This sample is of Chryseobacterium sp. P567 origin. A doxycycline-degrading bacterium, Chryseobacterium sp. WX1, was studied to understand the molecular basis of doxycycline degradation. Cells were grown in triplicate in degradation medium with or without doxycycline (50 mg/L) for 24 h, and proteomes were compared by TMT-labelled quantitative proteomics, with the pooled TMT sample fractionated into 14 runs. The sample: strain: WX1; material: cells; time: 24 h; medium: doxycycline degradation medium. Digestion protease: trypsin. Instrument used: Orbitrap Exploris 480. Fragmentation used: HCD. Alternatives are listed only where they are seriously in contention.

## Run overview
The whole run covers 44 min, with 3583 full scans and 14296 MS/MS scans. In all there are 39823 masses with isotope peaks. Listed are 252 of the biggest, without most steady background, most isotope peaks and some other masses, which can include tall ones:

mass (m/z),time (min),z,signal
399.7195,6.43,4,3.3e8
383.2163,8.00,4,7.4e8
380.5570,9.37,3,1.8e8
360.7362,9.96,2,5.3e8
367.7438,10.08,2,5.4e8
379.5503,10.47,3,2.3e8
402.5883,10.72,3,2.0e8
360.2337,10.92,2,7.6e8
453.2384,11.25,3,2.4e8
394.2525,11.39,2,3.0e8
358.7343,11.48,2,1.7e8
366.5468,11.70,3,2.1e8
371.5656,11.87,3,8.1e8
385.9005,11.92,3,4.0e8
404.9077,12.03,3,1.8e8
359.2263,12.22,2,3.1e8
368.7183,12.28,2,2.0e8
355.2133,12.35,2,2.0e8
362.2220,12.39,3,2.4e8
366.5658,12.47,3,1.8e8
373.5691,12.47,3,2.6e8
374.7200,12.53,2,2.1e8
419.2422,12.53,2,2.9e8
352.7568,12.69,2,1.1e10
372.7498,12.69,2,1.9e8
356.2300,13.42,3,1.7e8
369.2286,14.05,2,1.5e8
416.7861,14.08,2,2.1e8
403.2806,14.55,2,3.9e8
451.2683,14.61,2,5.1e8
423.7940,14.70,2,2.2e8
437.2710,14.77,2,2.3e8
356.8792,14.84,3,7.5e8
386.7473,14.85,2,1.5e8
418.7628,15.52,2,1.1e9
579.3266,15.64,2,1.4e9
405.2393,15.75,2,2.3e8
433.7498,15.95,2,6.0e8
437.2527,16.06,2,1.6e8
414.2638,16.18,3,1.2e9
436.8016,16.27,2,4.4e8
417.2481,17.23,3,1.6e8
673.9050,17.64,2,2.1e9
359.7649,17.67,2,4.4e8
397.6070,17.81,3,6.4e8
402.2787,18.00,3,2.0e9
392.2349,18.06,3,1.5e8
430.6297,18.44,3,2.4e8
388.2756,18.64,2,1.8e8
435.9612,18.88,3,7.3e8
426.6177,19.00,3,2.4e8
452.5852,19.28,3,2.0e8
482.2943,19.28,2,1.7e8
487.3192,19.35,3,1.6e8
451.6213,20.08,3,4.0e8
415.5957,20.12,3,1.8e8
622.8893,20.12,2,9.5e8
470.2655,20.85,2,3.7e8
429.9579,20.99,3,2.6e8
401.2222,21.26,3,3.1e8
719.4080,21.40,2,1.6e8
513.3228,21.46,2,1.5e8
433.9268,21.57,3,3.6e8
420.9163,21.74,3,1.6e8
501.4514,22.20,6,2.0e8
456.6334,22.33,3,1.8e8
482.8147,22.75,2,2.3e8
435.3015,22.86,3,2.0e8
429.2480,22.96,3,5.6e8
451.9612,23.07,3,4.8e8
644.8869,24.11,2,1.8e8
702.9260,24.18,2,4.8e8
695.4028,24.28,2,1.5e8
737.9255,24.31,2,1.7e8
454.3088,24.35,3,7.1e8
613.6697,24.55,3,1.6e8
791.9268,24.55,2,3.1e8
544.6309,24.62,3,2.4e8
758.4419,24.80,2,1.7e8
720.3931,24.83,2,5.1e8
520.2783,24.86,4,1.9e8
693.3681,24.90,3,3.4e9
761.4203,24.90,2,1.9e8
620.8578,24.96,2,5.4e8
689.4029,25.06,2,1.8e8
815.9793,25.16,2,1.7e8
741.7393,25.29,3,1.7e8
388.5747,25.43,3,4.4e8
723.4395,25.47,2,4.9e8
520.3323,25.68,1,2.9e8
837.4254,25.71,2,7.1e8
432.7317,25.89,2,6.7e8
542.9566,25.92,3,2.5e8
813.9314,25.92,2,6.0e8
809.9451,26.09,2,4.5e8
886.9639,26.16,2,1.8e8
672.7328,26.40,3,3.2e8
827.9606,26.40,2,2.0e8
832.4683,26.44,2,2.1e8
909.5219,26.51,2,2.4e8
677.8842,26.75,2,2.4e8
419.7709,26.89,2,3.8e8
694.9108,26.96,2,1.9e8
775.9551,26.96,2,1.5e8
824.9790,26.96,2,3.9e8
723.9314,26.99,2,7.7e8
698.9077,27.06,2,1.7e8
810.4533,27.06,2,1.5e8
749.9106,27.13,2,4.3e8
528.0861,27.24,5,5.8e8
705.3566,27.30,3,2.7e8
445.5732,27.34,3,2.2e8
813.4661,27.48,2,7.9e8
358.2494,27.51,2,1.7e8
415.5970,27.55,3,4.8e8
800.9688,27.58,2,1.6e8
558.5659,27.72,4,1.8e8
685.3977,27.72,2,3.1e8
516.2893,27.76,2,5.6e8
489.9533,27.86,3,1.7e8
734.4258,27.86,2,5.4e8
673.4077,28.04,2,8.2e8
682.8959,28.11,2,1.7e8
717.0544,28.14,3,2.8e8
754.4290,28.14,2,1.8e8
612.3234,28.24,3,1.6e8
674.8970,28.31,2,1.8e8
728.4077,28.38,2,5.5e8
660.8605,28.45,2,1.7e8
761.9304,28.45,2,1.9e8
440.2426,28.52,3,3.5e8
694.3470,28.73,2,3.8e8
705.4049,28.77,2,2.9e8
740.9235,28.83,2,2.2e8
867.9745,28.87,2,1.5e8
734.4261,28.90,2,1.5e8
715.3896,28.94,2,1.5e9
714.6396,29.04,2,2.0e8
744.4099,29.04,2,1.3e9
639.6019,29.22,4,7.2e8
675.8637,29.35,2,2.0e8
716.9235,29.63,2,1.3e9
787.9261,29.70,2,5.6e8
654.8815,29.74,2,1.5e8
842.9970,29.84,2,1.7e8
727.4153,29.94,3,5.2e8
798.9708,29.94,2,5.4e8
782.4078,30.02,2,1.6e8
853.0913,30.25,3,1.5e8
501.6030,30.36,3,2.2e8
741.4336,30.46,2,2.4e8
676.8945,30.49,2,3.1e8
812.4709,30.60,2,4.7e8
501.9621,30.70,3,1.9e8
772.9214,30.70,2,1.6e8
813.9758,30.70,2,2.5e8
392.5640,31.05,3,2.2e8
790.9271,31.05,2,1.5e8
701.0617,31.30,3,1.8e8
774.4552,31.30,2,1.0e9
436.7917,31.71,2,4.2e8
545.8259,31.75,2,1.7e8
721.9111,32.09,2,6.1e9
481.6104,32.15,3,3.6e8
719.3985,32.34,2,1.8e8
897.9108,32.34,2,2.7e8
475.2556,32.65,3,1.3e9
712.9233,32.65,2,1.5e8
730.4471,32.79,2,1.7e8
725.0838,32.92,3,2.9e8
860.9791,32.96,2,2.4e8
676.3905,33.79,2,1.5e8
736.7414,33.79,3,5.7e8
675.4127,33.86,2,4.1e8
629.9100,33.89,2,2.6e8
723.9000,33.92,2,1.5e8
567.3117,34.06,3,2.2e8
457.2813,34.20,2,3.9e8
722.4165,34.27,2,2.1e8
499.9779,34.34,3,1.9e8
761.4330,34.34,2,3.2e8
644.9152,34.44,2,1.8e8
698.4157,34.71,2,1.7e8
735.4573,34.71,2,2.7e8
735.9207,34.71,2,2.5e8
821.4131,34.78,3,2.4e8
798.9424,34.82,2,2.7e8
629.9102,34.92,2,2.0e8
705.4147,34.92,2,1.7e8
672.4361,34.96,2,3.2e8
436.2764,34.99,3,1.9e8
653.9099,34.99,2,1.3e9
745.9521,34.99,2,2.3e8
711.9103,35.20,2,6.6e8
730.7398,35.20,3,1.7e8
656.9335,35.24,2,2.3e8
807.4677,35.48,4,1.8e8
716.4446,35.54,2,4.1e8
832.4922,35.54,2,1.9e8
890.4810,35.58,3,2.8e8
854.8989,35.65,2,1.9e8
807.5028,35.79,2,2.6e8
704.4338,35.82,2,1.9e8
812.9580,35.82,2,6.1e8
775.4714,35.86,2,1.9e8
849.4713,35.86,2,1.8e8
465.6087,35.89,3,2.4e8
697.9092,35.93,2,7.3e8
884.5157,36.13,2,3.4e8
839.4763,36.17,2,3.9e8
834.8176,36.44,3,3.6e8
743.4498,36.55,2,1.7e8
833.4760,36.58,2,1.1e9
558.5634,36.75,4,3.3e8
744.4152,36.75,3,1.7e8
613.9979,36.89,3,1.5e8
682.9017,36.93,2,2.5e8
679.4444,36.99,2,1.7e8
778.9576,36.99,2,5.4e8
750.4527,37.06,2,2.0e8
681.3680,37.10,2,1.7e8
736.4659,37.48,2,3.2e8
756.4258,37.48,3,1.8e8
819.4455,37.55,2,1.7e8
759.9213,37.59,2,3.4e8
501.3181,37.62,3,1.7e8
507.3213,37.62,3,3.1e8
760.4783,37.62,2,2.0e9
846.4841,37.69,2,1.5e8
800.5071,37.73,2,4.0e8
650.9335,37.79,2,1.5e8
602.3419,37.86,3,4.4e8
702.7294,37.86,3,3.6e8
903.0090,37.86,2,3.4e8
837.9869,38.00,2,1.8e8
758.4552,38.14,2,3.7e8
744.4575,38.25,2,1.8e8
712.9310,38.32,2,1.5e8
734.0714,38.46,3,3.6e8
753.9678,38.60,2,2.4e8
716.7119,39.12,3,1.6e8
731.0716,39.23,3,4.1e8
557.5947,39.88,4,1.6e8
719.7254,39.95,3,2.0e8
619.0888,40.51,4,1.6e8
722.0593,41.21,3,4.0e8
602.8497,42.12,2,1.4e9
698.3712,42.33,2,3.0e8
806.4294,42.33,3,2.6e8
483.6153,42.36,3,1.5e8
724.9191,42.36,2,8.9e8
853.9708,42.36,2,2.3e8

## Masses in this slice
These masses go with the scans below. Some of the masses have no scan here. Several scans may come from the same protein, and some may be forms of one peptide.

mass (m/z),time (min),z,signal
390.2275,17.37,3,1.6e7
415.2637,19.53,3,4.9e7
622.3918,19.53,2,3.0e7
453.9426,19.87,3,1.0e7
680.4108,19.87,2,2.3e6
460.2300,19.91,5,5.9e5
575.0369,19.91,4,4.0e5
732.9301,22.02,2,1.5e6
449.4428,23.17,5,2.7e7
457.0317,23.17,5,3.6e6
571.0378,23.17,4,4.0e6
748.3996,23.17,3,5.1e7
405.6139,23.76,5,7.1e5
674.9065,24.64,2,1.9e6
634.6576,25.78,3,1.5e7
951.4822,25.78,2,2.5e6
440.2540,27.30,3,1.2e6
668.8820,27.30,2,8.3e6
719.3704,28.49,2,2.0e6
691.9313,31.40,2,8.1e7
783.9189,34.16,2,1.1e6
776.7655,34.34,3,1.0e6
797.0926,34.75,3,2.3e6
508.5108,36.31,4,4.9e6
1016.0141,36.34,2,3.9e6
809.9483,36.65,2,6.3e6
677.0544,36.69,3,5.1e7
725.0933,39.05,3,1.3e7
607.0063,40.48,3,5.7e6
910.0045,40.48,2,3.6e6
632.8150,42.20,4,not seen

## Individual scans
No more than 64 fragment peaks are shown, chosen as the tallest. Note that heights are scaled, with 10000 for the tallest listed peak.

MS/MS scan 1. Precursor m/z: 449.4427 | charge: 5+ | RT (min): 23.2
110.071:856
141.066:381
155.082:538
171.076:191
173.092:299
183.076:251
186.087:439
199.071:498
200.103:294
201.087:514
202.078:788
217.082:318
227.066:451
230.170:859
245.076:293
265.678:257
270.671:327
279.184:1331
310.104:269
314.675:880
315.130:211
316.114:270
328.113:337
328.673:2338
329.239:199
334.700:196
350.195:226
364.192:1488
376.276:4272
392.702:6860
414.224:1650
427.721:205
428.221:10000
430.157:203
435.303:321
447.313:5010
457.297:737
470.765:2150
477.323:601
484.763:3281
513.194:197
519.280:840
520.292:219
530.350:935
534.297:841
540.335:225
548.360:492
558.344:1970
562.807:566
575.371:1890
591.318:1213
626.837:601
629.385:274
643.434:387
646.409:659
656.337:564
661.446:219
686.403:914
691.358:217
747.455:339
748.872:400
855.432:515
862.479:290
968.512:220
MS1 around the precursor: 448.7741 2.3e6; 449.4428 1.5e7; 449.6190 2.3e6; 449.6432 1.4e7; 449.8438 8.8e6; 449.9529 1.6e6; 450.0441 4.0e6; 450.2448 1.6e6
Marked peaks: 376.276 = y1+ | 447.313 = y2+ | 575.371 = y3+ | 646.409 = y4+ | 747.455 = y5+ | 862.479 = y6+ | 519.280 = b3+ | 656.337 = b4+ | 328.673 = b4++ | 364.192 = b5++ | 392.702 = b6++ | 855.432 = b7+ | 428.221 = b7++ | 968.512 = b8+ | 484.763 = b8++ | 534.297 = b9++ | 562.807 = b10++ | 591.318 = b11++ | 626.837 = b12++ | 691.358 = b13++ | 748.872 = b14++ | 558.344 = y3-NH3+ | 629.385 = y4-NH3+ | 155.082 = TA-H2O internal | 173.092 = TA internal | 183.076 = AE-H2O internal | 186.087 = GGA internal | 199.071 = DT-H2O internal | 200.103 = AQ internal | 201.087 = AE internal | 217.082 = DT internal | 227.066 = ED-H2O internal | 245.076 = ED internal | 315.130 = GGAE internal | 316.114 = AED internal | 110.071 = immonium H | 230.170 = whole tag
Call: (+229.16)-TMGHAGAIVGGAEDTAQAK(+229.16)
Match confidence: 99%
Alternatives: none close
Protein: Succinate--CoA ligase [ADP-forming] subunit alpha (sucD, A0A1Z3W3T2, Chryseobacterium indologenes)

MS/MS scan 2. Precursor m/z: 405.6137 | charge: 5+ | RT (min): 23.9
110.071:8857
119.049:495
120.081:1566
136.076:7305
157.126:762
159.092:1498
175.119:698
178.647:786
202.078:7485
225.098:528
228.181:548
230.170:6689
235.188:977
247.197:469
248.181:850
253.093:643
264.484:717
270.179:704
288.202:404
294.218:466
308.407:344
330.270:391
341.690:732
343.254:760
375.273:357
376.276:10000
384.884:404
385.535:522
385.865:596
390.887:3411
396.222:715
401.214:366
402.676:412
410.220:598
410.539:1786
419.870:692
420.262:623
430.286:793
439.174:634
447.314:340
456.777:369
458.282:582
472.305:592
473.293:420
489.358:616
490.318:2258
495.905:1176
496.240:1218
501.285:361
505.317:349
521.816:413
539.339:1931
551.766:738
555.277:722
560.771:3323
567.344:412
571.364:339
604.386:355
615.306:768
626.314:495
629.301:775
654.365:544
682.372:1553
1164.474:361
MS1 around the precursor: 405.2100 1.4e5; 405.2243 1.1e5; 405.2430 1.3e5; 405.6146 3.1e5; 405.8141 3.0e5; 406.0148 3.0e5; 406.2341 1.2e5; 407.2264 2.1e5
Marked peaks: 376.276 = y1+ | 539.339 = y2+ | 654.365 = y3+ | 343.254 = b1+ | 430.286 = b2+ | 567.344 = b3+ | 682.372 = b4+ | 341.690 = b4++ | 410.220 = b5++ | 560.771 = b7++ | 629.301 = b8++ | 419.870 = b8+++ | 495.905 = b10+++ | 401.214 = b5-H2O++ | 551.766 = b7-H2O++ | 225.098 = SH internal | 253.093 = HD internal | 439.174 = DHW internal | 110.071 = immonium H | 136.076 = immonium Y | 159.092 = immonium W | 230.170 = whole tag | 496.240 = b10+++ isotope
Call: (+229.16)-ISHDHWDHLDYK(+229.16)
Match confidence: 99%
Alternatives: none close
Protein: MBL fold metallo-hydrolase (EU348_14430, A0A411DPN9, Chryseobacterium indologenes)

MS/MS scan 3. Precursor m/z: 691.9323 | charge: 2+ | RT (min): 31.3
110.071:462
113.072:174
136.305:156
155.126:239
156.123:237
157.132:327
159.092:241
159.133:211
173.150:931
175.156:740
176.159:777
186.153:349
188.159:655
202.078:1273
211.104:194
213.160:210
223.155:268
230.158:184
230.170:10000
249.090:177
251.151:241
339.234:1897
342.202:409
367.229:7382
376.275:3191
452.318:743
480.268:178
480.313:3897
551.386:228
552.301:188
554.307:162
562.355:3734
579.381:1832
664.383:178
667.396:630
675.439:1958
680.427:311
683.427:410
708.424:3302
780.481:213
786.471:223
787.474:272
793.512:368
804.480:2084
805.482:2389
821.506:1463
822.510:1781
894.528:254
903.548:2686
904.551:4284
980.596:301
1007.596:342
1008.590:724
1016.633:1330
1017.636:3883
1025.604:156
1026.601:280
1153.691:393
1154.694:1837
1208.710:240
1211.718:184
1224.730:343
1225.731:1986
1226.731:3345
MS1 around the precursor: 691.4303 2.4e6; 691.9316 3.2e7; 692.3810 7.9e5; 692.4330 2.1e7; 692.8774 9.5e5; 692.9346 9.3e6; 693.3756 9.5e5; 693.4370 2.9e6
Marked peaks: 376.275 = y1+ | 562.355 = y2+ | 675.439 = y3+ | 804.480 = y4+ | 903.548 = y5+ | 1016.633 = y6+ | 367.229 = b1+ | 480.313 = b2+ | 579.381 = b3+ | 708.424 = b4+ | 821.506 = b5+ | 1007.596 = b6+ | 786.471 = y4-H2O+ | 339.234 = a1+ | 452.318 = a2+ | 551.386 = a3+ | 680.427 = a4+ | 793.512 = a5+ | 213.160 = IV internal | 342.202 = IVE internal | 110.071 = immonium H | 159.092 = immonium W | 230.170 = whole tag
Call: (+229.16)-HIVEIWK(+229.16)
Match confidence: 99%
Alternatives: none close
Protein: Deoxyhypusine synthase (EU348_06370, A0A411DKD4, Chryseobacterium indologenes)

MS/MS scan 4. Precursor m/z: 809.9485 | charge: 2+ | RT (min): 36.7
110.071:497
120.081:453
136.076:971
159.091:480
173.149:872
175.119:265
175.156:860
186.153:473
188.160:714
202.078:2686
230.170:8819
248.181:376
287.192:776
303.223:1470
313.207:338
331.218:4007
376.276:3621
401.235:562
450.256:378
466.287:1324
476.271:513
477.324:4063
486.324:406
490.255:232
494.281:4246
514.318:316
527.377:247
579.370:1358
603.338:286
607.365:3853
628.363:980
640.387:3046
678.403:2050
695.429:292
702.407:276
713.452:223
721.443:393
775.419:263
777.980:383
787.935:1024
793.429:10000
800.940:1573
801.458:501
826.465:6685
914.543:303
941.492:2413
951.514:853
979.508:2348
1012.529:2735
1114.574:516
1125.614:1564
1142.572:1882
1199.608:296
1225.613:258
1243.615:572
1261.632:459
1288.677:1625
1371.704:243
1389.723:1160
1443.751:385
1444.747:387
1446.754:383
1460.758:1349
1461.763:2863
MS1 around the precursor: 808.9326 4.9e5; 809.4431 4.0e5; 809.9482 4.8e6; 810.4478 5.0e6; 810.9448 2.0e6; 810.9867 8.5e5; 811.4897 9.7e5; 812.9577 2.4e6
Marked peaks: 376.276 = y1+ | 477.324 = y2+ | 640.387 = y3+ | 826.465 = y4+ | 941.492 = y5+ | 1012.529 = y6+ | 1125.614 = y7+ | 1288.677 = y8+ | 331.218 = b1+ | 494.281 = b2+ | 607.365 = b3+ | 678.403 = b4+ | 793.429 = b5+ | 979.508 = b6+ | 1142.572 = b7+ | 1243.615 = b8+ | 476.271 = b2-H2O+ | 775.419 = b5-H2O+ | 1225.613 = b8-H2O+ | 303.223 = a1+ | 466.287 = a2+ | 579.370 = a3+ | 951.514 = a6+ | 1114.574 = a7+ | 800.940 = p-H2O++ | 136.076 = immonium Y | 159.091 = immonium W | 230.170 = whole tag
Call: (+229.16)-TYLADWYTK(+229.16)
Match confidence: 99%
Alternatives: none close
Protein: Deoxyhypusine synthase (EU348_06370, A0A411DKD4, Chryseobacterium indologenes)

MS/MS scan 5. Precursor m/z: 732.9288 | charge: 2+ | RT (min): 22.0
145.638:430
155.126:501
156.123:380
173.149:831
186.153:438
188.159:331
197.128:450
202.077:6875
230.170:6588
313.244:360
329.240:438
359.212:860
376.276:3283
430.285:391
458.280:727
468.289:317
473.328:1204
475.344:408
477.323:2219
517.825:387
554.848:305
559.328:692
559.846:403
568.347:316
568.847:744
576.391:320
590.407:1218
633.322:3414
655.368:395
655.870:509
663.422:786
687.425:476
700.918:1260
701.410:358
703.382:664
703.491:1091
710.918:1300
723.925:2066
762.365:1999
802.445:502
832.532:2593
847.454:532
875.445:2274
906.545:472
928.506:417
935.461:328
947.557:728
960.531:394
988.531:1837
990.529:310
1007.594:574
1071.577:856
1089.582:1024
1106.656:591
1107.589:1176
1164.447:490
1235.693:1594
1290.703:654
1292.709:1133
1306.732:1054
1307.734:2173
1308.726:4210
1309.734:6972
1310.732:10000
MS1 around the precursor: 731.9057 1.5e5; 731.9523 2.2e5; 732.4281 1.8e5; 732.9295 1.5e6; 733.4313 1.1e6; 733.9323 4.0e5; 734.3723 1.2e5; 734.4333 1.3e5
Marked peaks: 376.276 = y1+ | 477.323 = y2+ | 590.407 = y3+ | 703.491 = y4+ | 832.532 = y5+ | 947.557 = y6+ | 1107.589 = y7+ | 633.322 = b3+ | 762.365 = b4+ | 875.445 = b5+ | 988.531 = b6+ | 1089.582 = b7+ | 1071.577 = b7-H2O+ | 847.454 = a5+ | 960.531 = a6+ | 723.925 = p-H2O++ | 230.170 = whole tag
Call: K(+229.16)C(+57.02)DELLTK(+229.16)
Match confidence: 60%
Alternatives: (+229.16)-KC(+57.02)DELLTK(+229.16) - 40%
The fragments leave the site open.
Protein: Ferritin-like domain-containing protein (EU348_22210, A0A411DTP0, Chryseobacterium indologenes)

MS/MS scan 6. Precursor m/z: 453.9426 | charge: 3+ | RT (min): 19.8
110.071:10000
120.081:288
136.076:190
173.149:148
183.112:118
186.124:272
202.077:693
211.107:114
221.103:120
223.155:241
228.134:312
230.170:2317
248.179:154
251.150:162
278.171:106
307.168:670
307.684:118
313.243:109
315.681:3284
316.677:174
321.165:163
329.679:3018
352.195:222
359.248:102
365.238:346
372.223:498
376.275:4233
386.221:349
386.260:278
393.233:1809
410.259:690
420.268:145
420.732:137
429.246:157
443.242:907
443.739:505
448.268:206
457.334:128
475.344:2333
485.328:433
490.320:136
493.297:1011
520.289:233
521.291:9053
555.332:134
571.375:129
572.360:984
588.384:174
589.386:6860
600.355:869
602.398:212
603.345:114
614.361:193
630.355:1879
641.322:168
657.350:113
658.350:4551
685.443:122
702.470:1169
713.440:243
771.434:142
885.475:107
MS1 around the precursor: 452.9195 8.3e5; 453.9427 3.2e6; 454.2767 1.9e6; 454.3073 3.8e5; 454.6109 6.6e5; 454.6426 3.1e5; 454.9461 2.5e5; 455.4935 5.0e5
Marked peaks: 376.275 = y1+ | 475.344 = y2+ | 589.386 = y3+ | 702.470 = y4+ | 420.268 = y5++ | 393.233 = b1+ | 521.291 = b2+ | 658.350 = b3+ | 329.679 = b3++ | 771.434 = b4+ | 386.221 = b4++ | 885.475 = b5+ | 443.242 = b5++ | 359.248 = y1-NH3+ | 457.334 = y2-H2O+ | 571.375 = y3-H2O+ | 572.360 = y3-NH3+ | 685.443 = y4-NH3+ | 641.322 = b3-NH3+ | 321.165 = b3-NH3++ | 365.238 = a1+ | 493.297 = a2+ | 630.355 = a3+ | 448.268 = p-NH3+++ | 223.155 = HI-CO internal | 228.134 = IN internal | 251.150 = HI internal | 110.071 = immonium H | 136.076 = immonium Y | 230.170 = whole tag
Call: (+229.16)-YQHINVK(+229.16)
Match confidence: 99%
Alternatives: none close
Protein: TonB-dependent receptor (EU348_09340, A0A411DM63, Chryseobacterium indologenes)

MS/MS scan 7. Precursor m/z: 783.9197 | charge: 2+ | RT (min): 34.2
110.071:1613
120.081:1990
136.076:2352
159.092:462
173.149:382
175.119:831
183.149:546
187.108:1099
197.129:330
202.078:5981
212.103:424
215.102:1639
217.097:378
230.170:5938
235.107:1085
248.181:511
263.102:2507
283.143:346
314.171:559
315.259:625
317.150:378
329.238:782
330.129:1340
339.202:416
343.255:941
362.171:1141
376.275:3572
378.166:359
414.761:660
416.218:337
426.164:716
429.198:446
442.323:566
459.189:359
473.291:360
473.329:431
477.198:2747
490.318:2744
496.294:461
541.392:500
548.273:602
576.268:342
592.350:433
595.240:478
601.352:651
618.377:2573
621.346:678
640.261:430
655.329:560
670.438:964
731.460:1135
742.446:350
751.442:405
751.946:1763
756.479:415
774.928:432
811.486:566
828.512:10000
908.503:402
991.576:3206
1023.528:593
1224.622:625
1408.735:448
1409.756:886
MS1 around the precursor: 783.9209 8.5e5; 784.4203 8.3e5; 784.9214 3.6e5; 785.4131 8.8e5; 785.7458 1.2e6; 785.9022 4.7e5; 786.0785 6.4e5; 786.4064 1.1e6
Marked peaks: 376.275 = y1+ | 490.318 = y2+ | 618.377 = y3+ | 731.460 = y4+ | 828.512 = y5+ | 414.761 = y5++ | 991.576 = y6+ | 496.294 = y6++ | 263.102 = b2+ | 362.171 = b3+ | 477.198 = b4+ | 576.268 = b5+ | 473.291 = y2-NH3+ | 601.352 = y3-NH3+ | 811.486 = y5-NH3+ | 459.189 = b4-H2O+ | 235.107 = a2+ | 548.273 = a5+ | 187.108 = DV-CO internal | 215.102 = DV internal | 314.171 = VDV internal | 330.129 = DVD internal | 339.202 = PLQ internal | 378.166 = DVY internal | 429.198 = DVDV internal | 120.081 = immonium F | 136.076 = immonium Y | 230.170 = whole tag
Call: FDVDVYPLQNK(+229.16)
Match confidence: 99%
Alternatives: none close
Protein: MvdD family ATP-grasp ribosomal peptide maturase (EU348_03705, A0A411DIW1, Chryseobacterium indologenes)

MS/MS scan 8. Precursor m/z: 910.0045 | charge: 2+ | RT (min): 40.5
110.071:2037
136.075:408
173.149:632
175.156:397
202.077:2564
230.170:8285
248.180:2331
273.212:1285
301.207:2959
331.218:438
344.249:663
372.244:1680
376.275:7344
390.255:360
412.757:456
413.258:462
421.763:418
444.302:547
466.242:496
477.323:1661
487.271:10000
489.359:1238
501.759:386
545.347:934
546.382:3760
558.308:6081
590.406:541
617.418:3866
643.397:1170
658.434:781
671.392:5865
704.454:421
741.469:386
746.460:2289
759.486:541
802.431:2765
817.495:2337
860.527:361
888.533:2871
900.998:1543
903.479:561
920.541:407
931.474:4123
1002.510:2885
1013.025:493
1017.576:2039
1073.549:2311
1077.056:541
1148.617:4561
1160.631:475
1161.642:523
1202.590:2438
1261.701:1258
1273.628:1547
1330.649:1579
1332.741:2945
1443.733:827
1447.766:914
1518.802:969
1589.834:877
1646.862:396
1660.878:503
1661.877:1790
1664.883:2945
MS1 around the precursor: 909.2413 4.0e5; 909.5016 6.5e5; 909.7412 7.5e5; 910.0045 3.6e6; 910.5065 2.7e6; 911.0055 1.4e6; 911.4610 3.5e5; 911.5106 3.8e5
Marked peaks: 376.275 = y1+ | 489.359 = y2+ | 546.382 = y3+ | 617.418 = y4+ | 746.460 = y5+ | 817.495 = y6+ | 888.533 = y7+ | 1017.576 = y8+ | 1148.617 = y9+ | 1261.701 = y10+ | 1332.741 = y11+ | 1447.766 = y12+ | 1518.802 = y13+ | 301.207 = b1+ | 372.244 = b2+ | 487.271 = b3+ | 558.308 = b4+ | 671.392 = b5+ | 802.431 = b6+ | 931.474 = b7+ | 1002.510 = b8+ | 1073.549 = b9+ | 1202.590 = b10+ | 1273.628 = b11+ | 1330.649 = b12+ | 1443.733 = b13+ | 273.212 = a1+ | 344.249 = a2+ | 643.397 = a5+ | 903.479 = a7+ | 900.998 = p-H2O++ | 230.170 = whole tag
Call: (+229.16)-AADAIMEAAEAGIK(+229.16)
Match confidence: 99%
Alternatives: none close
Protein: Succinate--CoA ligase [ADP-forming] subunit alpha (sucD, A0A1Z3W3T2, Chryseobacterium indologenes)

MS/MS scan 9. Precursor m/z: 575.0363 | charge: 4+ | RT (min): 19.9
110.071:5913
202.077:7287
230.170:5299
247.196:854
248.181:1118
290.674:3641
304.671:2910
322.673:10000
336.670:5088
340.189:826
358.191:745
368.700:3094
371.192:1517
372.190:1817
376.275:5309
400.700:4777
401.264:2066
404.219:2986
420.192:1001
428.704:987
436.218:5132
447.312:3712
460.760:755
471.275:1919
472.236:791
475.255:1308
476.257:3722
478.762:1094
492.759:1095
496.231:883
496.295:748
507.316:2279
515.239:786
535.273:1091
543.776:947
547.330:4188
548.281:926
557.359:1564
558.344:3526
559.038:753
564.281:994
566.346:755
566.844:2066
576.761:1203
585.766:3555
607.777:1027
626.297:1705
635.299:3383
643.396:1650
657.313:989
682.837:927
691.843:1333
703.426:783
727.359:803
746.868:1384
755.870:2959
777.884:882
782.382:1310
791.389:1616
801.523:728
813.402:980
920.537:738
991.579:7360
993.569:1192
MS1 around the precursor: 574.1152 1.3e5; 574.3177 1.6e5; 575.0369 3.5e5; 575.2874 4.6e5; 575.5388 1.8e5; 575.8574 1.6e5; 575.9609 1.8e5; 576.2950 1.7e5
Marked peaks: 376.275 = y1+ | 447.312 = y2+ | 515.239 = y7++ | 607.777 = y10++ | 657.313 = y11++ | 777.884 = y14++ | 813.402 = y15++ | 535.273 = b3+ | 336.670 = b4++ | 372.190 = b5++ | 400.700 = b6++ | 436.218 = b7++ | 492.759 = b8++ | 557.359 = y3-H2O+ | 558.344 = y3-NH3+ | 471.275 = b3-CH4SO+ | 782.382 = b6-H2O+ | 559.038 = p-CH4SO++++ | 110.071 = immonium H | 230.170 = whole tag
Call: (+229.16)-TM(+15.99)GHAGAIVGGAEDTAQAK(+229.16), carrying a calcium ion in place of two protons (+37.947 Da) at an undetermined site
Match confidence: 90%
Alternatives: none close
Protein: Succinate--CoA ligase [ADP-forming] subunit alpha (sucD, A0A1Z3W3T2, Chryseobacterium indologenes)

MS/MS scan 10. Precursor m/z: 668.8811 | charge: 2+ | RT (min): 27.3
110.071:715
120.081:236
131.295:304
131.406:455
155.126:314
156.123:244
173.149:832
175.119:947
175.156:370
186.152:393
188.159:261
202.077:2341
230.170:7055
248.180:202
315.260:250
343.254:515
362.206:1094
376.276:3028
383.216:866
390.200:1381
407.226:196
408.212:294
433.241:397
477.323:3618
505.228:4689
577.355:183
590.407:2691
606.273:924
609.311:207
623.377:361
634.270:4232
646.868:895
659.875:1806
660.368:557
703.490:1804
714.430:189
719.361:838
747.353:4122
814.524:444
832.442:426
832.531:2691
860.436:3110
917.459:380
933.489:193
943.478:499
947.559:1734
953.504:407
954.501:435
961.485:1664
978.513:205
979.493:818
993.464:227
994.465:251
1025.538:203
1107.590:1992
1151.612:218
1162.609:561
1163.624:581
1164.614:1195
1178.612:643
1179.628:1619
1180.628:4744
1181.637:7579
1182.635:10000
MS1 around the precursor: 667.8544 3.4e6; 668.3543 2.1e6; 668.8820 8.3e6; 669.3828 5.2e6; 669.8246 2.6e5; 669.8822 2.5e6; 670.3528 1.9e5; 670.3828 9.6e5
Marked peaks: 376.276 = y1+ | 477.323 = y2+ | 590.407 = y3+ | 703.490 = y4+ | 832.531 = y5+ | 947.559 = y6+ | 390.200 = b1+ | 505.228 = b2+ | 634.270 = b3+ | 747.353 = b4+ | 860.436 = b5+ | 961.485 = b6+ | 814.524 = y5-H2O+ | 943.478 = b6-H2O+ | 362.206 = a1+ | 606.273 = a3+ | 719.361 = a4+ | 832.442 = a5+ | 933.489 = a6+ | 659.875 = p-H2O++ | 660.368 = p-NH3++ | 230.170 = whole tag
Call: (+229.16)-C(+57.02)DELLTK(+229.16)
Match confidence: 99%
Alternatives: none close
Protein: Ferritin-like domain-containing protein (EU348_22210, A0A411DTP0, Chryseobacterium indologenes)

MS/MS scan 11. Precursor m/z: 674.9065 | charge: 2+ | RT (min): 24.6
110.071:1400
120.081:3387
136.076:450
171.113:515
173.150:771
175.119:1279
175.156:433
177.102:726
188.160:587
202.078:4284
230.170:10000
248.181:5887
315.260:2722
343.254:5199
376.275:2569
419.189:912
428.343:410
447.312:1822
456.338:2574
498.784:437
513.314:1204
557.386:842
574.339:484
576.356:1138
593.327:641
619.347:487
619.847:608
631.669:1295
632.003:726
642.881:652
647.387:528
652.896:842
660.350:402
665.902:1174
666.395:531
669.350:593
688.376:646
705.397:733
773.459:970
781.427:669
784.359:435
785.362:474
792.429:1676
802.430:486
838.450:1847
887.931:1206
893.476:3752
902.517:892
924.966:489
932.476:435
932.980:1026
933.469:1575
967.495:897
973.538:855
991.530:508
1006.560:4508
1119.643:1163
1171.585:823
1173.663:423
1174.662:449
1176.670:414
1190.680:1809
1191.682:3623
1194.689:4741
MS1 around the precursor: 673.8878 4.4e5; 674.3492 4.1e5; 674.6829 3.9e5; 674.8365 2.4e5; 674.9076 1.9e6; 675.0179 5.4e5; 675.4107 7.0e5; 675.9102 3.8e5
Marked peaks: 376.275 = y1+ | 447.312 = y2+ | 576.356 = y3+ | 705.397 = y4+ | 792.429 = y5+ | 893.476 = y6+ | 1006.560 = y7+ | 343.254 = b1+ | 456.338 = b2+ | 557.386 = b3+ | 773.459 = b5+ | 973.538 = b7+ | 688.376 = y4-NH3+ | 315.260 = a1+ | 428.343 = a2+ | 665.902 = p-H2O++ | 666.395 = p-NH3++ | 230.170 = whole tag
Call: (+229.16)-IITSEEAK(+229.16)
Match confidence: 99%
Alternatives: none close
Protein: Succinate--CoA ligase [ADP-forming] subunit alpha (sucD, A0A1Z3W3T2, Chryseobacterium indologenes)

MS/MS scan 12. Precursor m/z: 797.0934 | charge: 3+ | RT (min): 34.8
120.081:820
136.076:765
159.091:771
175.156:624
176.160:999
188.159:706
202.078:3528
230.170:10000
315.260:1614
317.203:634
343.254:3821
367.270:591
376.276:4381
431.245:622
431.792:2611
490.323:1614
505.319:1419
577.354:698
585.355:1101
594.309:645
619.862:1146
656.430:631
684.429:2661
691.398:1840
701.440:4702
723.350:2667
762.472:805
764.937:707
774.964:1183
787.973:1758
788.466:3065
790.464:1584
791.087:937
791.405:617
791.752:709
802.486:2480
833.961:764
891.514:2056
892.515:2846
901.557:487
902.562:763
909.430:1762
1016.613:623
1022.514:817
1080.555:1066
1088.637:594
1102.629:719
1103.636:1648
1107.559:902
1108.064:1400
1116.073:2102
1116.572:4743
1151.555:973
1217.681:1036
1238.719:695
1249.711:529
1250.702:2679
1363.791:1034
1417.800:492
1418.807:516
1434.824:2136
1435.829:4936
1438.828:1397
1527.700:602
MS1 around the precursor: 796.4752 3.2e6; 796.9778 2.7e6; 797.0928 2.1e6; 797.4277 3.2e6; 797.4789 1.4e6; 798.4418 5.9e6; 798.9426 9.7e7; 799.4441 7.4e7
Marked peaks: 376.276 = y1+ | 367.270 = y2++ | 431.792 = y3++ | 1238.719 = y6+ | 619.862 = y6++ | 833.961 = y9++ | 317.203 = b1+ | 431.245 = b2+ | 594.309 = b3+ | 723.350 = b4+ | 909.430 = b5+ | 1022.514 = b6+ | 1151.555 = b7+ | 1527.700 = b10+ | 791.087 = p-H2O+++ | 120.081 = immonium F | 136.076 = immonium Y | 159.091 = immonium W | 230.170 = whole tag
Call: (+229.16)-SNYEWLQ(+0.98)FNDEK(+229.16)K(+229.16)
Match confidence: 99%
Alternatives: none close
Protein: Small ribosomal subunit protein uS4 (rpsD, A0A411DNE1, Chryseobacterium indologenes)

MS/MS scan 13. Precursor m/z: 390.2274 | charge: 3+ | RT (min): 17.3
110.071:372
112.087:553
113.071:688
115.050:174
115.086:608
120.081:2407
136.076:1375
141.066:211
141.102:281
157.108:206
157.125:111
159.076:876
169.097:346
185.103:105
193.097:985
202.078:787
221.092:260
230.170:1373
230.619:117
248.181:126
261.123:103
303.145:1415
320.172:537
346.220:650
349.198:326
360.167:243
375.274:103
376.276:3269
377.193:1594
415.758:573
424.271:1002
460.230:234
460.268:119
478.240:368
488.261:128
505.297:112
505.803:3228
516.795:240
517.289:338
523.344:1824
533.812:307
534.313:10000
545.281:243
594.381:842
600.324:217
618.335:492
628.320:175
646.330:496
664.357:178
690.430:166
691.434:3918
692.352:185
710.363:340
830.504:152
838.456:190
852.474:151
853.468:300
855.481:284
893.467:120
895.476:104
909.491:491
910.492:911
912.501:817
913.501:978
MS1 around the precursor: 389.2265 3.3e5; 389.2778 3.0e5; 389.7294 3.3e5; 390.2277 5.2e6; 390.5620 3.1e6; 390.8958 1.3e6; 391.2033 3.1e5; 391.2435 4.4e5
Marked peaks: 376.276 = y1+ | 523.344 = y2+ | 594.381 = y3+ | 691.434 = y4+ | 346.220 = y4++ | 424.271 = y5++ | 505.803 = y6++ | 534.313 = y7++ | 159.076 = b2+ | 478.240 = b4+ | 646.330 = b6+ | 830.504 = y5-NH3+ | 415.758 = y5-NH3++ | 141.066 = b2-H2O+ | 460.230 = b4-H2O+ | 230.619 = b4-H2O++ | 628.320 = b6-H2O+ | 618.335 = a6+ | 141.102 = PA-CO internal | 169.097 = PA internal | 193.097 = GY-CO internal | 221.092 = GY internal | 320.172 = YR internal | 377.193 = GYR internal | 488.261 = YRPA internal | 112.087 = immonium R-NH3 | 120.081 = immonium F | 136.076 = immonium Y | 230.170 = whole tag
Call: TGYRPAFK(+229.16)
Match confidence: 99%
Alternatives: none close
Protein: MBL fold metallo-hydrolase (EU348_02130, A0A411DI21, Chryseobacterium indologenes)

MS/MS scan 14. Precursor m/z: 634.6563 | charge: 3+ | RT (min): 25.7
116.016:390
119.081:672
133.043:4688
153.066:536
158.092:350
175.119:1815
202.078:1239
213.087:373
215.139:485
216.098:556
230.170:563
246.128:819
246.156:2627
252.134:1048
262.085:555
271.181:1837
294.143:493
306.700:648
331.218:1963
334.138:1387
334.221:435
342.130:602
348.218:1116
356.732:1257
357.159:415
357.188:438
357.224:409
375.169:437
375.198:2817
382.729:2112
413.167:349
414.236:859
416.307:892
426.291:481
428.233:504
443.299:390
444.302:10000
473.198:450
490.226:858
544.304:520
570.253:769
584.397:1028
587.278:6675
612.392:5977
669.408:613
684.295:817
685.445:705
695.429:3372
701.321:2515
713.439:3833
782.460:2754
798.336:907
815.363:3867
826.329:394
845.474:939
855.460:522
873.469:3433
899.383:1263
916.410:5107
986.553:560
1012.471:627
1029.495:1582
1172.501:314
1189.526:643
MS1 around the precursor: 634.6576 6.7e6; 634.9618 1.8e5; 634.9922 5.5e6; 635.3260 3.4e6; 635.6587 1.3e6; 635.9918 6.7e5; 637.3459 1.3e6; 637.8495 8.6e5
Marked peaks: 175.119 = y1+ | 246.156 = y2+ | 375.198 = y3+ | 490.226 = y4+ | 587.278 = y5+ | 294.143 = y5++ | 701.321 = y6+ | 815.363 = y7+ | 916.410 = y8+ | 1029.495 = y9+ | 1189.526 = y10+ | 331.218 = b1+ | 444.302 = b2+ | 612.392 = b4+ | 713.439 = b5+ | 873.469 = b6+ | 986.553 = b7+ | 158.092 = y1-NH3+ | 357.188 = y3-H2O+ | 473.198 = y4-NH3+ | 570.253 = y5-NH3+ | 684.295 = y6-NH3+ | 798.336 = y7-NH3+ | 899.383 = y8-NH3+ | 1012.471 = y9-NH3+ | 1172.501 = y10-NH3+ | 426.291 = b2-H2O+ | 695.429 = b5-H2O+ | 855.460 = b6-H2O+ | 416.307 = a2+ | 584.397 = a4+ | 685.445 = a5+ | 845.474 = a6+ | 213.087 = PD internal | 215.139 = LT internal | 216.098 = TN internal | 262.085 = TC(+57.02) internal | 342.130 = PDE internal | 357.159 = TC(+57.02)L-H2O internal | 375.169 = TC(+57.02)L internal | 413.167 = PDEA internal | 133.043 = immonium C(cam) | 230.170 = whole tag
Call: (+229.16)-TIPATC(+57.02)LTNNPDEAR
Match confidence: 99%
Alternatives: none close
Protein: MvdD family ATP-grasp ribosomal peptide maturase (EU348_03705, A0A411DIW1, Chryseobacterium indologenes)

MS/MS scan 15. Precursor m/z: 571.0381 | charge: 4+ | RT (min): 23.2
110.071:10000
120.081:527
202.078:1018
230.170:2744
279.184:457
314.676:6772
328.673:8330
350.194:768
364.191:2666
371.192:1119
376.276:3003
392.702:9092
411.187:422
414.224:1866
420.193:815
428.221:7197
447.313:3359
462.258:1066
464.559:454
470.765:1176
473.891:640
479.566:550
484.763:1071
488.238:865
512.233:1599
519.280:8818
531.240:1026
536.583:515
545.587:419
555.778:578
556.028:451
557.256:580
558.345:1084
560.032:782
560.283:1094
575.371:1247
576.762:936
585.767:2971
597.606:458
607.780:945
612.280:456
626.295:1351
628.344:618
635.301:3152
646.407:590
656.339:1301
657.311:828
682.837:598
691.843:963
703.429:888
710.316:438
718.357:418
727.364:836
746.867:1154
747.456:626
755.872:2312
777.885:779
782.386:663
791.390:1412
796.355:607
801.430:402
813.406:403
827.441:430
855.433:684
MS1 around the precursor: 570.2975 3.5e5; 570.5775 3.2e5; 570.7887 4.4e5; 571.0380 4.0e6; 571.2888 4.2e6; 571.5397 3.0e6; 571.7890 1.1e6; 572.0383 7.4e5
Compared with scan 9, the neutral mass is about 15.99 Da lighter. The peaks in common include scan 9's y1+, y2+, y10++, y11++, y14++ and y15++. Moved by the same mass, divided by the ion's charge: that scan's b3+ to 519.280, b4++ to 328.673, b5++ to 364.191, b6++ to 392.702, b7++ to 428.221.
Marked peaks: 376.276 = y1+ | 447.313 = y2+ | 575.371 = y3+ | 646.407 = y4+ | 747.456 = y5+ | 607.780 = y10++ | 657.311 = y11++ | 777.885 = y14++ | 813.406 = y15++ | 462.258 = b2+ | 519.280 = b3+ | 656.339 = b4+ | 328.673 = b4++ | 364.191 = b5++ | 392.702 = b6++ | 855.433 = b7+ | 428.221 = b7++ | 484.763 = b8++ | 558.345 = y3-NH3+ | 628.344 = a4+ | 827.441 = a7+ | 110.071 = immonium H | 230.170 = whole tag
Call: (+229.16)-TMGHAGAIVGGAEDTAQAK(+229.16) and a calcium ion in place of two protons (+37.947 Da), position not fixed by the fragments
Match confidence: 90%
Alternatives: none close
Protein: Succinate--CoA ligase [ADP-forming] subunit alpha (sucD, A0A1Z3W3T2, Chryseobacterium indologenes)

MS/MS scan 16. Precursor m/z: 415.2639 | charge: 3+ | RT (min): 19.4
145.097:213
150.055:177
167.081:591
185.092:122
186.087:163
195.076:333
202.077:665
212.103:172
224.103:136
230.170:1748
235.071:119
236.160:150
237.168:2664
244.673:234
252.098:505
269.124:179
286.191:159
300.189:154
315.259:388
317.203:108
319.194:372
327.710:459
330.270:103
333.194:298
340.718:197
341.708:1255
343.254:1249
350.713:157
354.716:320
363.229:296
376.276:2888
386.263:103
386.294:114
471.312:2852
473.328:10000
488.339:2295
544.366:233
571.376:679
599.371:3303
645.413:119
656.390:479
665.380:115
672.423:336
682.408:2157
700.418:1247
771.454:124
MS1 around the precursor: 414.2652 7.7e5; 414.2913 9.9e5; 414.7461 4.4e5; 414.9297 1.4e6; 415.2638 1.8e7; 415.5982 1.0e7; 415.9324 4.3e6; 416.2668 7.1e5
Marked peaks: 376.276 = y1+ | 473.328 = y2+ | 237.168 = y2++ | 544.366 = y3+ | 645.413 = y4+ | 343.254 = b1+ | 471.312 = b3+ | 599.371 = b4+ | 700.418 = b5+ | 771.454 = b6+ | 682.408 = b5-H2O+ | 315.259 = a1+ | 386.294 = a2+ | 571.376 = a4+ | 672.423 = a5+ | 186.087 = GQ internal | 230.170 = whole tag
Call: (+229.16)-IAGQTAPK(+229.16)
Match confidence: 99%
Alternatives: none close
Protein: Succinate--CoA ligase [ADP-forming] subunit alpha (sucD, A0A1Z3W3T2, Chryseobacterium indologenes)

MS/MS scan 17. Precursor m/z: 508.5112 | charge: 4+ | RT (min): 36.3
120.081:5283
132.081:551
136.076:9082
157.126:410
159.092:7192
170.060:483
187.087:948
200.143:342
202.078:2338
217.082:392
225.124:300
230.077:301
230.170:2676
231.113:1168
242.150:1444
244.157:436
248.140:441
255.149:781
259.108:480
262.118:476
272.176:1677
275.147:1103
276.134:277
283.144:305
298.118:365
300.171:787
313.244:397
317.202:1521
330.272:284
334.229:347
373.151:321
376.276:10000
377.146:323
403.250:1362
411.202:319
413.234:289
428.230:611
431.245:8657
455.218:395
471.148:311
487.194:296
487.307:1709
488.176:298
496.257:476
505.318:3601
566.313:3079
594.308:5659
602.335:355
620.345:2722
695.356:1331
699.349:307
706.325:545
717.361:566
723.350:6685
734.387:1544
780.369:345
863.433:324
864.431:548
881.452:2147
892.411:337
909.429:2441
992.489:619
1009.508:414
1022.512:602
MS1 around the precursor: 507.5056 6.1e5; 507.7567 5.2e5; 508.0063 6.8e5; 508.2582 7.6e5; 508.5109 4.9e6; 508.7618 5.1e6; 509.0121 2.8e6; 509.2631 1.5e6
Compared with scan 12, this peptide measures about 358.24 Da lighter. Shared peaks include that scan's b1+, b2+, b3+, b4+, b5+, b6+ and y1+.
Marked peaks: 376.276 = y1+ | 505.318 = y2+ | 620.345 = y3+ | 734.387 = y4+ | 881.452 = y5+ | 1009.508 = y6+ | 317.202 = b1+ | 431.245 = b2+ | 594.308 = b3+ | 723.350 = b4+ | 909.429 = b5+ | 1022.512 = b6+ | 487.307 = y2-H2O+ | 244.157 = y2-H2O++ | 602.335 = y3-H2O+ | 717.361 = y4-NH3+ | 864.431 = y5-NH3+ | 992.489 = y6-NH3+ | 496.257 = y6-H2O++ | 413.234 = b2-H2O+ | 706.325 = b4-NH3+ | 892.411 = b5-NH3+ | 403.250 = a2+ | 566.313 = a3+ | 695.356 = a4+ | 230.077 = ND internal | 242.150 = LQ internal | 248.140 = QF-CO internal | 262.118 = FN internal | 272.176 = WL-CO internal | 276.134 = QF internal | 300.171 = WL internal | 377.146 = FND internal | 428.230 = WLQ internal | 120.081 = immonium F | 136.076 = immonium Y | 159.092 = immonium W | 230.170 = whole tag
Call: (+229.16)-SNYEWLQFNDEK(+229.16)
Match confidence: 99%
Alternatives: none close
Protein: Small ribosomal subunit protein uS4 (rpsD, A0A411DNE1, Chryseobacterium indologenes)

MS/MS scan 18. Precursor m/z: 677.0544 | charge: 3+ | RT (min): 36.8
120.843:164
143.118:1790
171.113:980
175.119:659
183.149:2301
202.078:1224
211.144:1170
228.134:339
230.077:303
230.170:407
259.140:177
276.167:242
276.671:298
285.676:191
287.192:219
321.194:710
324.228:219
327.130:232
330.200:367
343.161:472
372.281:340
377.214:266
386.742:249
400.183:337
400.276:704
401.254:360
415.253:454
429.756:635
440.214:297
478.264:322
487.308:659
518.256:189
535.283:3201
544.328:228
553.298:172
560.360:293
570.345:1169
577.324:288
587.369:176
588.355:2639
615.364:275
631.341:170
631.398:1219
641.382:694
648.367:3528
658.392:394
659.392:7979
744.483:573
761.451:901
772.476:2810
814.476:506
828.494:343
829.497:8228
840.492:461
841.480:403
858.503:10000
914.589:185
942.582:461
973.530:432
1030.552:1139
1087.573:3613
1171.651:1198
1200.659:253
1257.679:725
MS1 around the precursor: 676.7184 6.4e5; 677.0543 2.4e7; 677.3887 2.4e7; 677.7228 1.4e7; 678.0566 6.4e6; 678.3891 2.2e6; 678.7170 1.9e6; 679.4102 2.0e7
Marked peaks: 175.119 = y1+ | 276.167 = y2+ | 377.214 = y3+ | 478.264 = y4+ | 535.283 = y5+ | 648.367 = y6+ | 761.451 = y7+ | 858.503 = y8+ | 429.756 = y8++ | 973.530 = y9+ | 1030.552 = y10+ | 1087.573 = y11+ | 1200.659 = y12+ | 1257.679 = y13+ | 287.192 = b1+ | 400.276 = b2+ | 487.308 = b3+ | 588.355 = b4+ | 659.392 = b5+ | 772.476 = b6+ | 829.497 = b7+ | 942.582 = b8+ | 1171.651 = b11+ | 259.140 = y2-NH3+ | 518.256 = y5-NH3+ | 631.341 = y6-NH3+ | 840.492 = y8-H2O+ | 841.480 = y8-NH3+ | 570.345 = b4-H2O+ | 641.382 = b5-H2O+ | 372.281 = a2+ | 560.360 = a4+ | 631.398 = a5+ | 744.483 = a6+ | 914.589 = a8+ | 143.118 = IG-CO internal | 171.113 = IG internal | 183.149 = PI-CO internal | 211.144 = PI internal | 228.134 = GIG internal | 230.077 = GGD internal | 324.228 = PII internal | 327.130 = GGDP internal | 343.161 = IGGD internal | 230.170 = whole tag
Call: (+229.16)-GISTAIGIGGDPIIGTTTR
Match confidence: 99%
Alternatives: none close
Protein: Succinate--CoA ligase [ADP-forming] subunit alpha (sucD, A0A1Z3W3T2, Chryseobacterium indologenes)

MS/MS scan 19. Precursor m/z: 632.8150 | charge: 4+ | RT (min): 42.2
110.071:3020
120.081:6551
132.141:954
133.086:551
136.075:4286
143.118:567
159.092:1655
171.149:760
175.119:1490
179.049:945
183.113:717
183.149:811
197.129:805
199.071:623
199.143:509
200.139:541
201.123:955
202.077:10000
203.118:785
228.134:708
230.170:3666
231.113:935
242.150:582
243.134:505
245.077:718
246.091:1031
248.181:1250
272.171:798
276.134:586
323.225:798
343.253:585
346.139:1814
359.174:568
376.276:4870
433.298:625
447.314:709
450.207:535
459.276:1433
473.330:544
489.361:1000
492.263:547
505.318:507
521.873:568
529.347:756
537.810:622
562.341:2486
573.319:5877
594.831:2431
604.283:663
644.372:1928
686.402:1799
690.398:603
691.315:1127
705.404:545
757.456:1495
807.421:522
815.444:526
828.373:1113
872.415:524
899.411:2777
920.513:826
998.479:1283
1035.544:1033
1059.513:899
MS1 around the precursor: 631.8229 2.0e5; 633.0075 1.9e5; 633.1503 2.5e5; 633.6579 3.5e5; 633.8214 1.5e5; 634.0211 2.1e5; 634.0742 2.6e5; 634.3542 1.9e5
Marked peaks: 175.119 = y1+ | 604.283 = y4+ | 691.315 = y5+ | 231.113 = y5+++ | 828.373 = y6+ | 899.411 = y7+ | 450.207 = y7++ | 998.479 = y8+ | 459.276 = b3+ | 573.319 = b4+ | 686.402 = b5+ | 815.444 = b6+ | 1059.513 = b8+ | 359.174 = LMN internal | 110.071 = immonium H | 136.075 = immonium Y | 230.170 = whole tag
Call: (+229.16)-TGANLEEDLMNLVAHSHYER
Match confidence: 99%
Alternatives: none close
Protein: Deoxyhypusine synthase (EU348_06370, A0A411DKD4, Chryseobacterium indologenes)

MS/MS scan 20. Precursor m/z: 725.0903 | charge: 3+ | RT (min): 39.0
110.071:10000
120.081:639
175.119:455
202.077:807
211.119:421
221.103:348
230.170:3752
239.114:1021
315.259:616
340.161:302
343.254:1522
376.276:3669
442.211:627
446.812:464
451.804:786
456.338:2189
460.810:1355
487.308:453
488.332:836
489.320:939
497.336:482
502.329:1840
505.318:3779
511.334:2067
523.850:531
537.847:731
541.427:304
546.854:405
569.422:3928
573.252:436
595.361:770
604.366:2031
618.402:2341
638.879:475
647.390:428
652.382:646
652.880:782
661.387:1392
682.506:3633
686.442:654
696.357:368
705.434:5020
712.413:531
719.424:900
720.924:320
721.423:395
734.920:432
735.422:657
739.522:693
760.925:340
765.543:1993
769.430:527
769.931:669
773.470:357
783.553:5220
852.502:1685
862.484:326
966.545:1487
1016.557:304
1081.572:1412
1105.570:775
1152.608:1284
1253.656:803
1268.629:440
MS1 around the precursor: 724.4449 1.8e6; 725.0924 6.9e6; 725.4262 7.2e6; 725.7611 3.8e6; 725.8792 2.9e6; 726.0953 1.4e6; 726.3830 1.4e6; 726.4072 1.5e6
Marked peaks: 376.276 = y1+ | 505.318 = y2+ | 618.402 = y3+ | 705.434 = y4+ | 852.502 = y5+ | 966.545 = y6+ | 1081.572 = y7+ | 1152.608 = y8+ | 1253.656 = y9+ | 343.254 = b1+ | 456.338 = b2+ | 569.422 = b3+ | 682.506 = b4+ | 783.553 = b5+ | 460.810 = b6++ | 511.334 = b7++ | 546.854 = b8++ | 604.366 = b9++ | 661.387 = b10++ | 734.920 = b11++ | 487.308 = y2-H2O+ | 765.543 = b5-H2O+ | 451.804 = b6-H2O++ | 502.329 = b7-H2O++ | 537.847 = b8-H2O++ | 595.361 = b9-H2O++ | 652.382 = b10-H2O++ | 652.880 = b10-NH3++ | 769.430 = b12-H2O++ | 769.931 = b12-NH3++ | 315.259 = a1+ | 541.427 = a3+ | 719.424 = p-NH3+++ | 211.119 = TH-CO internal | 221.103 = TH-H2O internal | 239.114 = TH internal | 340.161 = THT internal | 110.071 = immonium H | 120.081 = immonium F | 230.170 = whole tag | 735.422 = b11++ isotope
Call: (+229.16)-ILIITHTADNFSIEK(+229.16)
Match confidence: 99%
Alternatives: none close
Protein: MvdD family ATP-grasp ribosomal peptide maturase (EU348_03705, A0A411DIW1, Chryseobacterium indologenes)

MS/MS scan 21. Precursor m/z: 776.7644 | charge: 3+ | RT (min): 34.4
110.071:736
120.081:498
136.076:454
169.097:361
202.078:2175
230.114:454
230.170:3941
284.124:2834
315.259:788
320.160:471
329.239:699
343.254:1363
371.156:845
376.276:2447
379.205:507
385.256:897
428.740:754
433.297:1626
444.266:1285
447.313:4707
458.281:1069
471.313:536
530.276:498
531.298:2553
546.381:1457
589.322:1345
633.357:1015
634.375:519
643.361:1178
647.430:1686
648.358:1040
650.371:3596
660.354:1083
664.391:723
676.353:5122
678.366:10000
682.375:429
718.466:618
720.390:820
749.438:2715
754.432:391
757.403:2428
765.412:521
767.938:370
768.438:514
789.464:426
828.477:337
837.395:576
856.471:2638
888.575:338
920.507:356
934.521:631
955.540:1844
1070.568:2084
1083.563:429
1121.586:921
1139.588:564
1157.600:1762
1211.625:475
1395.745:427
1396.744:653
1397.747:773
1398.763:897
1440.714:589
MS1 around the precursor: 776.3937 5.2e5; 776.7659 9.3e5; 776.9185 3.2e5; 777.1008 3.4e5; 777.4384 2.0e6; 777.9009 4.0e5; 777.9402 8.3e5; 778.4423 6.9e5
Marked peaks: 376.276 = y1+ | 447.313 = y2+ | 546.381 = y3+ | 647.430 = y4+ | 718.466 = y5+ | 888.575 = y7+ | 530.276 = b3+ | 643.361 = b4+ | 757.403 = b5+ | 856.471 = b6+ | 955.540 = b7+ | 1070.568 = b8+ | 1157.600 = b9+ | 1440.714 = b12+ | 678.366 = y12-H2O++ | 1139.588 = b9-H2O+ | 828.477 = a6+ | 169.097 = PA internal | 230.114 = GAT internal | 284.124 = PAD internal | 371.156 = DSPA internal | 230.170 = whole tag
Call: (+229.16)-ENGINVVDSPADIGATVAK(+229.16)
Match confidence: 99%
Alternatives: none close
Protein: Succinate--CoA ligase [ADP-forming] subunit alpha (sucD, A0A1Z3W3T2, Chryseobacterium indologenes)

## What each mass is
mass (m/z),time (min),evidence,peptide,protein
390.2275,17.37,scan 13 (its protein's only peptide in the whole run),TGYRPAFK(+229.16),MBL fold metallo-hydrolase (A0A411DI21) (rests on one peptide)
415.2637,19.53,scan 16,(+229.16)-IAGQTAPK(+229.16),sucD
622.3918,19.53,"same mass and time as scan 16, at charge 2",(+229.16)-IAGQTAPK(+229.16),sucD
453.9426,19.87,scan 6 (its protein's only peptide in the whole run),(+229.16)-YQHINVK(+229.16),TonB-dependent receptor (A0A411DM63) (rests on one peptide)
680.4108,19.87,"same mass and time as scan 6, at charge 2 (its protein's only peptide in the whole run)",(+229.16)-YQHINVK(+229.16),TonB-dependent receptor (A0A411DM63) (rests on one peptide)
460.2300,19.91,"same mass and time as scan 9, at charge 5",(+229.16)-TM(+15.99)GHAGAIVGGAEDTAQAK(+229.16) with a calcium ion in place of two protons (+37.947 Da); the site is not settled,sucD
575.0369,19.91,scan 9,"(+229.16)-TM(+15.99)GHAGAIVGGAEDTAQAK(+229.16) and a calcium ion in place of two protons (+37.947 Da), position not fixed by the fragments",sucD
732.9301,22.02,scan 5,K(+229.16)C(+57.02)DELLTK(+229.16) (site uncertain),Ferritin-like domain-containing protein (A0A411DTP0)
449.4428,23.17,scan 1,(+229.16)-TMGHAGAIVGGAEDTAQAK(+229.16),sucD
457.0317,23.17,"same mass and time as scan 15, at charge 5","(+229.16)-TMGHAGAIVGGAEDTAQAK(+229.16) plus a calcium ion in place of two protons (+37.947 Da), site not determined",sucD
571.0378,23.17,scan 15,(+229.16)-TMGHAGAIVGGAEDTAQAK(+229.16) + a calcium ion in place of two protons (+37.947 Da) (site open),sucD
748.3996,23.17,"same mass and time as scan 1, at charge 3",(+229.16)-TMGHAGAIVGGAEDTAQAK(+229.16),sucD
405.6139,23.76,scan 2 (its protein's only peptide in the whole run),(+229.16)-ISHDHWDHLDYK(+229.16),MBL fold metallo-hydrolase (A0A411DPN9) (rests on one peptide)
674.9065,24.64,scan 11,(+229.16)-IITSEEAK(+229.16),sucD
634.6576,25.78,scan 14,(+229.16)-TIPATC(+57.02)LTNNPDEAR,MvdD family ATP-grasp ribosomal peptide maturase (A0A411DIW1)
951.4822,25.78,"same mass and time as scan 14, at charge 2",(+229.16)-TIPATC(+57.02)LTNNPDEAR,MvdD family ATP-grasp ribosomal peptide maturase (A0A411DIW1)
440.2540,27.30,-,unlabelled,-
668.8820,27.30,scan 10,(+229.16)-C(+57.02)DELLTK(+229.16),Ferritin-like domain-containing protein (A0A411DTP0)
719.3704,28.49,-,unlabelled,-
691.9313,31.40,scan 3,(+229.16)-HIVEIWK(+229.16),Deoxyhypusine synthase (A0A411DKD4)
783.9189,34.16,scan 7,FDVDVYPLQNK(+229.16),MvdD family ATP-grasp ribosomal peptide maturase (A0A411DIW1)
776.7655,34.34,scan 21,(+229.16)-ENGINVVDSPADIGATVAK(+229.16),sucD
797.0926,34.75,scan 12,(+229.16)-SNYEWLQ(+0.98)FNDEK(+229.16)K(+229.16),rpsD
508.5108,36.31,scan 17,(+229.16)-SNYEWLQFNDEK(+229.16),rpsD
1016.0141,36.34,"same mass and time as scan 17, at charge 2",(+229.16)-SNYEWLQFNDEK(+229.16),rpsD
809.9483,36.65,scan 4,(+229.16)-TYLADWYTK(+229.16),Deoxyhypusine synthase (A0A411DKD4)
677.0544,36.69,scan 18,(+229.16)-GISTAIGIGGDPIIGTTTR,sucD
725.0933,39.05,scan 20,(+229.16)-ILIITHTADNFSIEK(+229.16),MvdD family ATP-grasp ribosomal peptide maturase (A0A411DIW1)
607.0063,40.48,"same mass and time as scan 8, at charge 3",(+229.16)-AADAIMEAAEAGIK(+229.16),sucD
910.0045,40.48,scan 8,(+229.16)-AADAIMEAAEAGIK(+229.16),sucD
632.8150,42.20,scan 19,(+229.16)-TGANLEEDLMNLVAHSHYER,Deoxyhypusine synthase (A0A411DKD4)

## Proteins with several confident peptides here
- Scans 1, 8, 9, 11, 15, 16, 18 and 21: 6 peptides of Succinate--CoA ligase [ADP-forming] subunit alpha (sucD, A0A1Z3W3T2, Chryseobacterium indologenes). These scans cover residues 78-91, 127-134, 171-189, 235-242, 245-263 and 269-287 of its 290 residues.
- Scans 3, 4 and 19: 3 peptides of Deoxyhypusine synthase (EU348_06370, A0A411DKD4, Chryseobacterium indologenes). These scans cover residues 70-89, 129-135 and 218-226 of its 324 residues.
- Scans 5 and 10: 2 peptides of Ferritin-like domain-containing protein (EU348_22210, A0A411DTP0, Chryseobacterium indologenes). These scans cover residues 172-179 of its 190 residues.
- Scans 7, 14 and 20: 3 peptides of MvdD family ATP-grasp ribosomal peptide maturase (EU348_03705, A0A411DIW1, Chryseobacterium indologenes). These scans cover residues 4-18, 33-43 and 141-155 of its 334 residues.
- Scans 12 and 17: 2 peptides of Small ribosomal subunit protein uS4 (rpsD, A0A411DNE1, Chryseobacterium indologenes). These scans cover residues 162-174 of its 202 residues.